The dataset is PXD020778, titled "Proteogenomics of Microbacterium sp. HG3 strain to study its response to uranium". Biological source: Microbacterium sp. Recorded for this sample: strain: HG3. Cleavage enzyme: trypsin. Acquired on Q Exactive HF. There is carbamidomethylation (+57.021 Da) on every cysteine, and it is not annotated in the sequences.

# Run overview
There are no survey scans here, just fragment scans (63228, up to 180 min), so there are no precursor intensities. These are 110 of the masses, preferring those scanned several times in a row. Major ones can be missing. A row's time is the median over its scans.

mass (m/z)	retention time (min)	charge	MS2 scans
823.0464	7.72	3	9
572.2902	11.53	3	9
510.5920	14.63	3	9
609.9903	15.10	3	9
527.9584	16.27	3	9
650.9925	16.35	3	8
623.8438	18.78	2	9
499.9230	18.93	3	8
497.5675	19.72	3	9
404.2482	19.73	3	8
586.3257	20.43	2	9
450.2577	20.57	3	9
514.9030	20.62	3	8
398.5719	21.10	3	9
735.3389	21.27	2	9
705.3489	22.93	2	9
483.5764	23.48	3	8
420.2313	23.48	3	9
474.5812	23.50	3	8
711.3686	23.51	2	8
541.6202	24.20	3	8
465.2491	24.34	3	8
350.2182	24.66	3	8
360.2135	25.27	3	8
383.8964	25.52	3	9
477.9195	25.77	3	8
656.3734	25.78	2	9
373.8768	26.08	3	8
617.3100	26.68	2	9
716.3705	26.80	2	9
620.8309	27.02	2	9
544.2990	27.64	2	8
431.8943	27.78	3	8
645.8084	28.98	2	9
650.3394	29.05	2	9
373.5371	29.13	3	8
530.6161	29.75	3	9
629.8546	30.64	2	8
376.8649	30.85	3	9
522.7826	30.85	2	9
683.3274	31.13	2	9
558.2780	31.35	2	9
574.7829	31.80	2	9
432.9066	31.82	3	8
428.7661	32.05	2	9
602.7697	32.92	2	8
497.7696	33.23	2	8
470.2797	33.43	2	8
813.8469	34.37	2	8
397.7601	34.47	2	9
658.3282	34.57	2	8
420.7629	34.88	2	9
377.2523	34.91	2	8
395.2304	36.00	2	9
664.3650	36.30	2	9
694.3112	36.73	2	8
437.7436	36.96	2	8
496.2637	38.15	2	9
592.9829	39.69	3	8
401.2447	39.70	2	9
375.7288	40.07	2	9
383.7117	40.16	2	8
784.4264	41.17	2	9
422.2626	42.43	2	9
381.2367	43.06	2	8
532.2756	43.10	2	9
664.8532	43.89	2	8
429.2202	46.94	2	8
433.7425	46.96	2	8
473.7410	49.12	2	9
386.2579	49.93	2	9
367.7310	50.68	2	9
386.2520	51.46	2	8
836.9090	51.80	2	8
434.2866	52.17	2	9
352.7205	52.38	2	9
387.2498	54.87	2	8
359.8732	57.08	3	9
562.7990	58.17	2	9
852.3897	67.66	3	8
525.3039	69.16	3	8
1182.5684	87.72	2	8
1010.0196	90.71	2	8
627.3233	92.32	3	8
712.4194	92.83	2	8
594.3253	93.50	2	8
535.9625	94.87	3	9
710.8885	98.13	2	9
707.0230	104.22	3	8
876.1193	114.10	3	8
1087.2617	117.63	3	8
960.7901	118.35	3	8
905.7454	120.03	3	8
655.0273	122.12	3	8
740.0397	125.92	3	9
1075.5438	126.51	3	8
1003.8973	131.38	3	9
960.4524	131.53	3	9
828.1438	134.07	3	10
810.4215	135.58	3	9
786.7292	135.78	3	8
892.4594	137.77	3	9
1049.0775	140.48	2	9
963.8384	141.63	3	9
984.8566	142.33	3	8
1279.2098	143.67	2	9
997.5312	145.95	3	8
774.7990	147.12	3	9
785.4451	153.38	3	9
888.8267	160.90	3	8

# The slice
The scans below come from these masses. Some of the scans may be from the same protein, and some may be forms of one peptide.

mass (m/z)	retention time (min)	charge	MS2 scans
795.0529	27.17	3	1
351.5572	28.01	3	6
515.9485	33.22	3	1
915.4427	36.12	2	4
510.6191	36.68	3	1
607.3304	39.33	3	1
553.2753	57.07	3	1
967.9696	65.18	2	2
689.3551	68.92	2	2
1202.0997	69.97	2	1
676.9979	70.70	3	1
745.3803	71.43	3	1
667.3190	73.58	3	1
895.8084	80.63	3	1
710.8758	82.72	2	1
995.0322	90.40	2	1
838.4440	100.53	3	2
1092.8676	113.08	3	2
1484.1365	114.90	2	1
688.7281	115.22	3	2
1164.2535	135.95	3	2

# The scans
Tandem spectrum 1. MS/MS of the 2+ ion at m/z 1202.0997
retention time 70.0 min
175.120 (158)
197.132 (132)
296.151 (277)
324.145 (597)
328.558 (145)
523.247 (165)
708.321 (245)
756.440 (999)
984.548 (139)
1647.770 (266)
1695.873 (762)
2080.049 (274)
Interpretation: HWAGANAPSNWQVEVPGGTLGVR, good, 90%
Peak assignments:
175.120 y1
296.151 a2
324.145 b2
523.247 b5
708.321 b7
756.440 y8
984.548 y10
1647.770 b15
1695.873 y16
2080.049 y21

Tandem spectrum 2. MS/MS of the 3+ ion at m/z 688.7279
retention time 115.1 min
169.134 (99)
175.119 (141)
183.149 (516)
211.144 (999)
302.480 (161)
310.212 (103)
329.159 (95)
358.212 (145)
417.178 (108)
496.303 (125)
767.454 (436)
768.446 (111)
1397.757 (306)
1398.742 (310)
Interpretation: LPVPLFPGFDTLGTLAHLR, good, 90%
Peak assignments:
175.119 y1
183.149 a2
211.144 b2
310.212 b3
358.212 int. PLF
417.178 int. PGFD
496.303 y4
767.454 y7
1397.757 y13

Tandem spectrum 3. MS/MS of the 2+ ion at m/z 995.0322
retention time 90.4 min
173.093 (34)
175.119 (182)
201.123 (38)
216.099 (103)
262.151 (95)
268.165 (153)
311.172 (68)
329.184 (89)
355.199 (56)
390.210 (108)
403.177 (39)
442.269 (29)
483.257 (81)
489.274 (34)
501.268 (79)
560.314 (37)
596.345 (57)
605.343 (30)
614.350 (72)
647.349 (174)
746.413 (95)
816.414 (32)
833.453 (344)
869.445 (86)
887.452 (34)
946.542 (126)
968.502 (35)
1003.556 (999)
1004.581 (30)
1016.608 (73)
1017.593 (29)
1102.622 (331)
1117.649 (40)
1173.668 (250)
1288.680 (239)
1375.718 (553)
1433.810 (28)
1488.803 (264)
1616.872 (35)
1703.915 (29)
Interpretation: ATLSQLSDAVGLSVSAVQSR, firm, 99%
Peak assignments:
173.093 b2
175.119 y1
201.123 int. LS
216.099 int. SQ
262.151 y2
268.165 b3-18
311.172 int. LSQ-18
329.184 int. LSQ
355.199 b4-18
390.210 y3
442.269 int. LSQL
483.257 b5-18
489.274 y4
501.268 b5
560.314 y5
596.345 b6-18
614.350 b6
647.349 y6
746.413 y7
816.414 b8
833.453 y8
869.445 b9-18
887.452 b9
946.542 y9
968.502 b10-18
1003.556 y10
1102.622 y11
1173.668 y12
1288.680 y13
1375.718 y14
1488.803 y15
1616.872 y16
1703.915 y17

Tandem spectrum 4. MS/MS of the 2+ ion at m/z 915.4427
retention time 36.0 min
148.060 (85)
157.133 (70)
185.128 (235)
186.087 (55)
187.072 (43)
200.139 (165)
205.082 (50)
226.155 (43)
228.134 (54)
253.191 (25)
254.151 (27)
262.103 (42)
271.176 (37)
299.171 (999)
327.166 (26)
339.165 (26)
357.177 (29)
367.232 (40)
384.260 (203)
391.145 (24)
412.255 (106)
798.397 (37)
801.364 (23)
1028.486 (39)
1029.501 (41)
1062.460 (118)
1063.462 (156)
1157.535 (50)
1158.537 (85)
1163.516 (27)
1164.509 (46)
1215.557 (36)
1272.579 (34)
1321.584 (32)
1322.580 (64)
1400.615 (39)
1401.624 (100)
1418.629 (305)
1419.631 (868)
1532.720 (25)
Interpretation: LANLPGTTPKTDTEEGGE, firm, 99%
Peak assignments:
148.060 y1
157.133 a2
185.128 b2
186.087 int. AN
187.072 y2-18
200.139 int. NL-28
205.082 y2
226.155 int. PK
228.134 int. NL
262.103 y3
271.176 a3
299.171 b3
357.177 int. PGTT
384.260 a4
391.145 y4
412.255 b4
1062.460 y10
1063.462 y10 13C
1321.584 y13
1400.615 y14-18
1418.629 y14

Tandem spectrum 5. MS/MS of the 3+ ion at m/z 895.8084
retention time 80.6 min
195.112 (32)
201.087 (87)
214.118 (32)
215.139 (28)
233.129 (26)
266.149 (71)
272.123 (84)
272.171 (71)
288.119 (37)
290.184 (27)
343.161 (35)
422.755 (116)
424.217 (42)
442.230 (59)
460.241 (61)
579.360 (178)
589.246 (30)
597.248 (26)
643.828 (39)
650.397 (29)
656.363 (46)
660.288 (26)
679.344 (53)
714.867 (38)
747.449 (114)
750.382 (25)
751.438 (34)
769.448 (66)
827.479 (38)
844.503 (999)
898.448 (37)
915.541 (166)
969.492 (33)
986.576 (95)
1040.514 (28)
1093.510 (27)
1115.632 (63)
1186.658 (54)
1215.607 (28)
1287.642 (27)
Interpretation: LTGSTPVITSEEAAAAAEAAPPAPPLPR, fair, 65% / LTGSTPVISTEEAAAAAEAAPPAPPLPR, speculative, 35%
The evidence is split between these peptides.
Peak assignments (top candidate):
195.112 int. PP
201.087 int. EA
214.118 int. AAA
215.139 b2
266.149 int. APP
272.123 int. EAA
272.171 y2
290.184 y5^2+
343.161 int. GSTP
422.755 y8^2+
442.230 b5-18
460.241 b5
579.360 y5
650.397 y6
656.363 b7
747.449 y7
751.438 b8-18
769.448 b8
827.479 y8-17
844.503 y8
915.541 y9
986.576 y10
1186.658 y12
1215.607 b12

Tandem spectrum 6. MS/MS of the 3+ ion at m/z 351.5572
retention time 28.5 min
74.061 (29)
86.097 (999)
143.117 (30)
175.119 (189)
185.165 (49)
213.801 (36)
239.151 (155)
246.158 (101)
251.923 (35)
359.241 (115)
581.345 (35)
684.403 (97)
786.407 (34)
Interpretation: IVRPIDIAR, firm, 99%
Peak assignments:
86.097 L/I immonium
175.119 y1
185.165 a2
246.158 y2
359.241 y3
684.403 y6

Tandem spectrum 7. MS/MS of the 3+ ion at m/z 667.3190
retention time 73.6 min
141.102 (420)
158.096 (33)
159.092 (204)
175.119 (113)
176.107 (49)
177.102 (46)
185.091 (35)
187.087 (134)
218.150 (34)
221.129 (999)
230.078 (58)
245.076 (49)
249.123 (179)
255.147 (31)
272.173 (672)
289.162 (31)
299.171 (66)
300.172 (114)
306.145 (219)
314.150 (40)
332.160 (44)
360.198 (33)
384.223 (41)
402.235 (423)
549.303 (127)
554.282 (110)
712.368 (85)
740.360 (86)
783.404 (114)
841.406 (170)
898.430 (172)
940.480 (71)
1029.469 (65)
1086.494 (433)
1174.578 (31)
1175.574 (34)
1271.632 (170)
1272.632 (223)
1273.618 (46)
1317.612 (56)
Interpretation: LWGGDEAPSFVTWGHANR, firm, 99%
Peak assignments:
159.092 W immonium
175.119 y1
230.078 int. GGD
272.173 a2
289.162 y2
300.172 b2
314.150 int. PSF-18
332.160 int. PSF
360.198 y3
554.282 y5
740.360 y6
841.406 y7
940.480 y8
1174.578 y10
1175.574 y10 13C
1271.632 y11
1272.632 y11 13C
Another precursor seems to contribute: TFGMDAYFPSAK, charge 2, m/z 667.81; its peaks: y2 218.150, b2 249.123, b3 306.145, y4 402.235, y5 549.303, y6 712.368, y7 783.404, y8 898.430, y9 1029.469, y10 1086.494

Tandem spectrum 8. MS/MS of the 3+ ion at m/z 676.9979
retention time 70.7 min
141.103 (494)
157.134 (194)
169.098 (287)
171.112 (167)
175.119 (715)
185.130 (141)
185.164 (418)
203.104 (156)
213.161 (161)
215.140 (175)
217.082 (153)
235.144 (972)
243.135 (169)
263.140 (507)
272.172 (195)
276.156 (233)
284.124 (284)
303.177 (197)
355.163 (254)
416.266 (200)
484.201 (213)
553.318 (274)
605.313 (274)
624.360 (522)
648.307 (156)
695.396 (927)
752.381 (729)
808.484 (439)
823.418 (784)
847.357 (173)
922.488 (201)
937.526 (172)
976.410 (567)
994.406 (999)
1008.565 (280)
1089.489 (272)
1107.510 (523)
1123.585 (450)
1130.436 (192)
Interpretation: ETEARYDEIVAFSEIEK, good, 90%
Peak assignments:
203.104 a2
276.156 y2
605.313 y5
752.381 y6
823.418 y7
847.357 b7-18
922.488 y8
994.406 b8
1089.489 b9-18

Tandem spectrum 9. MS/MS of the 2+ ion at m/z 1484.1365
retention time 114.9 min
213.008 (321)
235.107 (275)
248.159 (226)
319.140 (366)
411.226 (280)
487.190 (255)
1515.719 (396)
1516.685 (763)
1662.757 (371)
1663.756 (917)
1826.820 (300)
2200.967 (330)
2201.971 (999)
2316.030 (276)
Interpretation: DFGNFANPDYYFGYDN[Deamidated]AEVQDLYTK, tentative, 45% / DFGNFANPDYYFGYDNAEVQ[Deamidated]DLYTK, speculative, 35%
Positional isomers that this scan does not fully resolve.
Peak assignments (top candidate):
235.107 a2
248.159 y2
319.140 int. FGN
411.226 y3
1516.685 y13
1663.756 y14
1826.820 y15
2201.971 y18

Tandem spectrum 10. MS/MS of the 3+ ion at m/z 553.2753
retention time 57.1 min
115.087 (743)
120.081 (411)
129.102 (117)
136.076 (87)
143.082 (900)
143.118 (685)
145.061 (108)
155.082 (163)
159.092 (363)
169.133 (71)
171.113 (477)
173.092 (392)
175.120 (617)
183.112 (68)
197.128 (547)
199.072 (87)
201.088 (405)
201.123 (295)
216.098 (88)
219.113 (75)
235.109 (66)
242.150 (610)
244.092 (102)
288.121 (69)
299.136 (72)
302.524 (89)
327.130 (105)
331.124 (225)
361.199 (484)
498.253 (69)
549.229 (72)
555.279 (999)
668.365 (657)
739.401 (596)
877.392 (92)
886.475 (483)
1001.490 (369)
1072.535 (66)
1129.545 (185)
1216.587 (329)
Interpretation: AAVAESGADFAIGHWR, firm, 99%
Peak assignments:
115.087 a2
120.081 F immonium
143.082 b2
143.118 int. AV-28
145.061 int. SG
159.092 W immonium
171.113 int. AV
173.092 int. AE-28
175.120 y1
201.088 int. AE
216.098 int. SGA
219.113 int. FA
242.150 b3
244.092 int. GAD
288.121 int. AES
331.124 int. SGAD
361.199 y2
498.253 y3
555.279 y4
668.365 y5
739.401 y6
886.475 y7
1001.490 y8
1072.535 y9
1129.545 y10
1216.587 y11

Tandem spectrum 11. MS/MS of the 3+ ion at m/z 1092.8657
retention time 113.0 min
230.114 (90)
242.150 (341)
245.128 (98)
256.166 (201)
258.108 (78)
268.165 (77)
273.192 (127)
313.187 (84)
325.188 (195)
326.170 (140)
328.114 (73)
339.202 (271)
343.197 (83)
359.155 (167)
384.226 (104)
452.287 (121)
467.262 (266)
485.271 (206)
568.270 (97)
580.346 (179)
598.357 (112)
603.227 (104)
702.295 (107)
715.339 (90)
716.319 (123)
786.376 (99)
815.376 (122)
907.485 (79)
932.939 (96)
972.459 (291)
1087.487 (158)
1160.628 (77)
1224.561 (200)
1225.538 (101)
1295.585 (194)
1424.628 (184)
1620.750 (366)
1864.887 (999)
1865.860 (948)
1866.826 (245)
Interpretation: AALQTIVDETEQIPFPVEAHDWAFYTER, firm, 99%
Peak assignments:
230.114 int. QT
242.150 int. LQ
245.128 int. PF
256.166 b3
258.108 int. EQ
313.187 int. ALQ
325.188 int. LQT-18
326.170 int. PVE
339.202 int. QIP
343.197 int. LQT
359.155 int. TEQ
384.226 b4
467.262 b5-18
485.271 b5
568.270 y4
580.346 b6-18
598.357 b6
715.339 y5
786.376 y6
932.939 y15^2+
972.459 y7
1087.487 y8
1295.585 y10
1424.628 y11
1620.750 y13
1864.887 y15

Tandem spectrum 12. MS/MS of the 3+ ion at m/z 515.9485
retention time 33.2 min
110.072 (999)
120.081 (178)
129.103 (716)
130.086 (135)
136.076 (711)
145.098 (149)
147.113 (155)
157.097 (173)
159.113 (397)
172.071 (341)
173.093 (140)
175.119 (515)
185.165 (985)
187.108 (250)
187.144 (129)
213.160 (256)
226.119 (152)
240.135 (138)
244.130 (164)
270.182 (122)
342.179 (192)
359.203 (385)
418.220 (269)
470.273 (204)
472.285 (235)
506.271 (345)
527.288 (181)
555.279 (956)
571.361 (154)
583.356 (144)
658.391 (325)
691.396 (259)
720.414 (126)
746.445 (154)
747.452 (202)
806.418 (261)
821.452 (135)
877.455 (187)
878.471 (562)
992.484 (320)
Interpretation: RFGGHIGYSVIPSR, firm, 99%
Peak assignments:
110.072 H immonium
120.081 F immonium
136.076 Y immonium
159.113 int. SV-28
175.119 y1
185.165 int. VI-28
187.108 int. SV
213.160 int. VI
342.179 y3-17
359.203 y3
418.220 b4
472.285 y4
527.288 a5
555.279 b5
571.361 y5
658.391 y6
821.452 y7
878.471 y8

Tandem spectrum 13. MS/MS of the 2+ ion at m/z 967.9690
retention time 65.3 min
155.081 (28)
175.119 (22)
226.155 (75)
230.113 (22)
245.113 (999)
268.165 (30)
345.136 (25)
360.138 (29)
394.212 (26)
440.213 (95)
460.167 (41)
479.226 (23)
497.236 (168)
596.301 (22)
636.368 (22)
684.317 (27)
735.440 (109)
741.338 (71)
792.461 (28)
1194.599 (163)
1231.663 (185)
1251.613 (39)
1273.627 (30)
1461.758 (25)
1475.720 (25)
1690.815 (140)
Interpretation: TGADDPKPLEAVGPLGGDPE, good, 90%
Peak assignments:
155.081 int. GP
226.155 int. PK
230.113 b3
245.113 y2
268.165 int. GPL
345.136 b4
360.138 y3
440.213 int. PLGGD
460.167 b5
636.368 int. PKPLEA
684.317 y7
741.338 y8
1194.599 b12
1251.613 b13
1461.758 b15
1690.815 b18

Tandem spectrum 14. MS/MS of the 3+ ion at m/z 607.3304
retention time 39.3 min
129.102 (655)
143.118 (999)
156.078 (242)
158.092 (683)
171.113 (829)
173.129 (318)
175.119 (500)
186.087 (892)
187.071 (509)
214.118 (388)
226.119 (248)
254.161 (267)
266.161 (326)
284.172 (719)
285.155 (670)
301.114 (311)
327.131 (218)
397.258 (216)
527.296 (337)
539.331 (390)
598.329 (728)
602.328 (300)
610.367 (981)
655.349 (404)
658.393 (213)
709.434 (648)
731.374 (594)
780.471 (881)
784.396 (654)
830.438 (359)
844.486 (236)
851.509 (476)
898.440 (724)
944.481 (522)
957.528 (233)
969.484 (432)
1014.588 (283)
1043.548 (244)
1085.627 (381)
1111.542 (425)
Interpretation: RAGELAGENAAAVAAALHK, firm, 99%
Peak assignments:
129.102 y1-18
143.118 int. AV-28
158.092 int. NA-28
171.113 int. AV
186.087 int. NA
187.071 int. GE
214.118 int. AAA
266.161 y2-18
284.172 y2
301.114 int. GEN
397.258 y3
527.296 b5
539.331 y5
598.329 b6
610.367 y6
655.349 b7
709.434 y7
780.471 y8
784.396 b8
851.509 y9
898.440 b9
969.484 b10
1111.542 b12

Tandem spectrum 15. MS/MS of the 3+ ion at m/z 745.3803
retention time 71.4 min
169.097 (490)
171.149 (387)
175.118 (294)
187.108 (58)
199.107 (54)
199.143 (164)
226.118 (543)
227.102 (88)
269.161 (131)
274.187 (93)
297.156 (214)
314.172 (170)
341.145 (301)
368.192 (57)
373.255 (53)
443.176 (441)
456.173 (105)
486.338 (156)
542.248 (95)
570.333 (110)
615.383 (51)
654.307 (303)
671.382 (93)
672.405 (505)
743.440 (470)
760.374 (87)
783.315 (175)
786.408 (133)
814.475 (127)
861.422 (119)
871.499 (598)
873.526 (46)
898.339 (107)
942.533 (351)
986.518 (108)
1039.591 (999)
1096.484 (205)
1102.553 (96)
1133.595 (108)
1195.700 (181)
Interpretation: VVDPENPTEDVPAGAAGELVVR, firm, 99%
Peak assignments:
169.097 int. PA
171.149 a2
175.118 y1
199.107 int. PT
199.143 b2
226.118 int. PAG
227.102 int. PE
274.187 y2
297.156 int. PAGA
314.172 b3
341.145 int. PEN
368.192 int. PAGAA
373.255 y3
443.176 int. PTED
456.173 int. DPEN
486.338 y4
542.248 int. PTEDV
615.383 y5
654.307 b6
672.405 y6
743.440 y7
814.475 y8
871.499 y9
942.533 y10
1039.591 y11
1096.484 b10

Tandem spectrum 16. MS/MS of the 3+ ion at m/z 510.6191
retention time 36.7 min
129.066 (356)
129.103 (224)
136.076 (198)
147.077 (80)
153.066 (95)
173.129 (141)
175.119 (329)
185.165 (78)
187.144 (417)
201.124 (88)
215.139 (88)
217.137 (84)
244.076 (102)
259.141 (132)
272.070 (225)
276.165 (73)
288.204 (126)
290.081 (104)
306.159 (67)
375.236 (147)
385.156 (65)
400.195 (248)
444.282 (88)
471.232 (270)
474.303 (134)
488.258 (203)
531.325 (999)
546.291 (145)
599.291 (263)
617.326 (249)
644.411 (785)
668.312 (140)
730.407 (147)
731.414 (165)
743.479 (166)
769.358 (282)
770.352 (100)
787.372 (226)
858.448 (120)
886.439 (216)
Interpretation: RGADAQSTVIGVVTR, firm, 99%
Peak assignments:
129.066 int. GA
173.129 int. TV-28
175.119 y1
201.124 int. TV
259.141 y2-17
276.165 y2
375.236 y3
400.195 b4
471.232 b5
474.303 y4
531.325 y5
599.291 b6
644.411 y6
668.312 b7-18
743.479 y7
769.358 b8-18
770.352 b8-17
787.372 b8
858.448 a9
886.439 b9

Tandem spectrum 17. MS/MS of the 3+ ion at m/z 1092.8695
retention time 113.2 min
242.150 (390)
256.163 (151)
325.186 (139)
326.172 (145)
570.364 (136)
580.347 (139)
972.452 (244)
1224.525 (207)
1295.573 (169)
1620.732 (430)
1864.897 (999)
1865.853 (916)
Same precursor as scan 11 and at about the same time. The peaks in common include that scan's b3, y7, y10 and y13.
Interpretation: AALQTIVDETEQIPFPVEAHDWAFYTER, tentative, 60%
Peak assignments:
242.150 int. LQ
256.163 b3
326.172 int. PVE
580.347 b6-18
972.452 y7
1224.525 y9
1295.573 y10
1620.732 y13

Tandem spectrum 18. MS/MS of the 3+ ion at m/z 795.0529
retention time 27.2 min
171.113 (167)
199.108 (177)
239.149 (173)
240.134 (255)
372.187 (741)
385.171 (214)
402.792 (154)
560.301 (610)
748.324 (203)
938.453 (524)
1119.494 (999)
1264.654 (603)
Interpretation: KQDPATDTFDPTKTNYPTSQK, tentative, 60%
Peak assignments:
171.113 int. PT-28
199.108 int. PT
239.149 b2-18
240.134 b2-17
372.187 b3
385.171 int. DPAT
560.301 y5
938.453 y8
1119.494 b10
1264.654 y11

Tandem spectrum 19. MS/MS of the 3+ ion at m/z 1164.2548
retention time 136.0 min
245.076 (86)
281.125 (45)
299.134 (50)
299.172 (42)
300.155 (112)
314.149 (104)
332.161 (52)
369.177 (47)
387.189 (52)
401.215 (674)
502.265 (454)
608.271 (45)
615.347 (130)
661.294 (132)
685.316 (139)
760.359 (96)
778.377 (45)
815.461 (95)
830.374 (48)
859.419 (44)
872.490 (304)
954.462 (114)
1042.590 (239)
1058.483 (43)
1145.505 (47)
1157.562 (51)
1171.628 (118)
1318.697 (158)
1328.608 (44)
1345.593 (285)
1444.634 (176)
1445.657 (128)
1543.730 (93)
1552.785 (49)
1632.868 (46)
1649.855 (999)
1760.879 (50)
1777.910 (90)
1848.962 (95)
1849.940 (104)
Interpretation: EAVSPSNPTAFDEVVVAQPSFFEGLGSLLTPER, firm, 99%
Peak assignments:
245.076 int. DE
281.125 int. PSN-18
299.134 int. PSN
299.172 y5-18^2+
300.155 b3
314.149 int. PSF-18
332.161 int. PSF
369.177 b4-18
387.189 b4
401.215 y3
502.265 y4
608.271 int. PSFFE
615.347 y5
685.316 b7
815.461 y7
872.490 y8
954.462 b10
1042.590 y10
1171.628 y11
1318.697 y12
1345.593 b13
1543.730 b15
1552.785 y14
1649.855 y15
1760.879 y16-17
1777.910 y16
1848.962 y17

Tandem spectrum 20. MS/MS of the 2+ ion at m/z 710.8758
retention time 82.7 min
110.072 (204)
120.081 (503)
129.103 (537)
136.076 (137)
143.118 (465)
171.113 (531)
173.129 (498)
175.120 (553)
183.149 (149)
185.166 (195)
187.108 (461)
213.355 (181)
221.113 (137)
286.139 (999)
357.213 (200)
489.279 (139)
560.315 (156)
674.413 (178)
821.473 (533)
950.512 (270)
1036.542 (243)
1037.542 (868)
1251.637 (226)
Interpretation: VADVSEFLASVQR, firm, 99%
Peak assignments:
120.081 F immonium
143.118 a2
171.113 b2
175.120 y1
187.108 int. VS
286.139 b3
489.279 y4
560.315 y5
1036.542 y9

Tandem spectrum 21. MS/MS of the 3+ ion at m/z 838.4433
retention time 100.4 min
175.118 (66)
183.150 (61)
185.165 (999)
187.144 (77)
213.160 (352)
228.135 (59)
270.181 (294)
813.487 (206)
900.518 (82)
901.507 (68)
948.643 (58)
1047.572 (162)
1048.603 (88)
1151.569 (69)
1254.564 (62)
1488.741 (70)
Interpretation: IVGAWNTQRPDLDFSPLEVLSR, good, 90%
Peak assignments:
175.118 y1
185.165 a2
213.160 b2
228.135 int. VGA
270.181 b3
813.487 y7
900.518 y8
1047.572 y9

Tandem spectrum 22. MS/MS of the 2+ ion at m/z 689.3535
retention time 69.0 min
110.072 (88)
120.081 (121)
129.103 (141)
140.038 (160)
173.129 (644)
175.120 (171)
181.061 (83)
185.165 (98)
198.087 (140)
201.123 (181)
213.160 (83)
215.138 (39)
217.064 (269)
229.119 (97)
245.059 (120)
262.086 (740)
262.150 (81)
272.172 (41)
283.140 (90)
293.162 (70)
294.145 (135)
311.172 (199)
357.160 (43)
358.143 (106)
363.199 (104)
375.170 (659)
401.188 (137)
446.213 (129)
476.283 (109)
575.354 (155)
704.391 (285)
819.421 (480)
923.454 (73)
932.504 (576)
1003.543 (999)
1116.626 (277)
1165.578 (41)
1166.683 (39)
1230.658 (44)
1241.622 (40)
Interpretation: M[Oxidation]NLALDEVLTSR, firm, 99%
Peak assignments:
175.120 y1
185.165 int. VL-28
198.087 b2-64
201.123 int. LD-28
213.160 int. VL
215.138 int. LT
229.119 int. LD
245.059 b2-17
262.086 b2
262.150 y2
311.172 b3-64
357.160 b3-18
358.143 b3-17
363.199 y3
375.170 b3
476.283 y4
575.354 y5
704.391 y6
819.421 y7
932.504 y8
1003.543 y9
1116.626 y10

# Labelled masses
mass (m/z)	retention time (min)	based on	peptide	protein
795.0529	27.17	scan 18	KQDPATDTFDPTKTNYPTSQK (uncertain)	-
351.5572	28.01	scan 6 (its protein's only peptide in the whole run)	IVRPIDIAR	MarR family transcriptional regulator (A0ACD4B6U1) (rests on one peptide)
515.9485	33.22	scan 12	RFGGHIGYSVIPSR	-
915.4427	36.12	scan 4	LANLPGTTPKTDTEEGGE	-
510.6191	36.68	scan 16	RGADAQSTVIGVVTR	-
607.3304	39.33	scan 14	RAGELAGENAAAVAAALHK	cmk
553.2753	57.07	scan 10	AAVAESGADFAIGHWR	folP
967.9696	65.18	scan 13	TGADDPKPLEAVGPLGGDPE	-
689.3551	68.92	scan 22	M[Oxidation]NLALDEVLTSR	Biotin/lipoate A/B protein ligase family protein (A0AAJ5VAB9)
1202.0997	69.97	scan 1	HWAGANAPSNWQVEVPGGTLGVR	-
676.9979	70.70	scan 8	ETEARYDEIVAFSEIEK	-
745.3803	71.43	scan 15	VVDPENPTEDVPAGAAGELVVR	-
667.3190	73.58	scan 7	LWGGDEAPSFVTWGHANR	-
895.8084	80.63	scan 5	LTGSTPVITSEEAAAAAEAAPPAPPLPR (uncertain)	-
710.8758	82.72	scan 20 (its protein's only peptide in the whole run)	VADVSEFLASVQR	Response regulator transcription factor (A0AAJ5VBA0) (rests on one peptide)
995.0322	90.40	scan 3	ATLSQLSDAVGLSVSAVQSR	Lrp/AsnC family transcriptional regulator (A0ACD4B4T7)
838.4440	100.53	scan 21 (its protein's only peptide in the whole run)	IVGAWNTQRPDLDFSPLEVLSR	MarR family transcriptional regulator (A0ACD4B8U5) (rests on one peptide)
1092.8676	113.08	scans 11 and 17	AALQTIVDETEQIPFPVEAHDWAFYTER	-
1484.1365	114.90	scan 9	DFGNFANPDYYFGYDN[Deamidated]AEVQDLYTK (only a guess)	-
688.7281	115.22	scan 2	LPVPLFPGFDTLGTLAHLR	-
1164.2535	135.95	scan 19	EAVSPSNPTAFDEVVVAQPSFFEGLGSLLTPER	-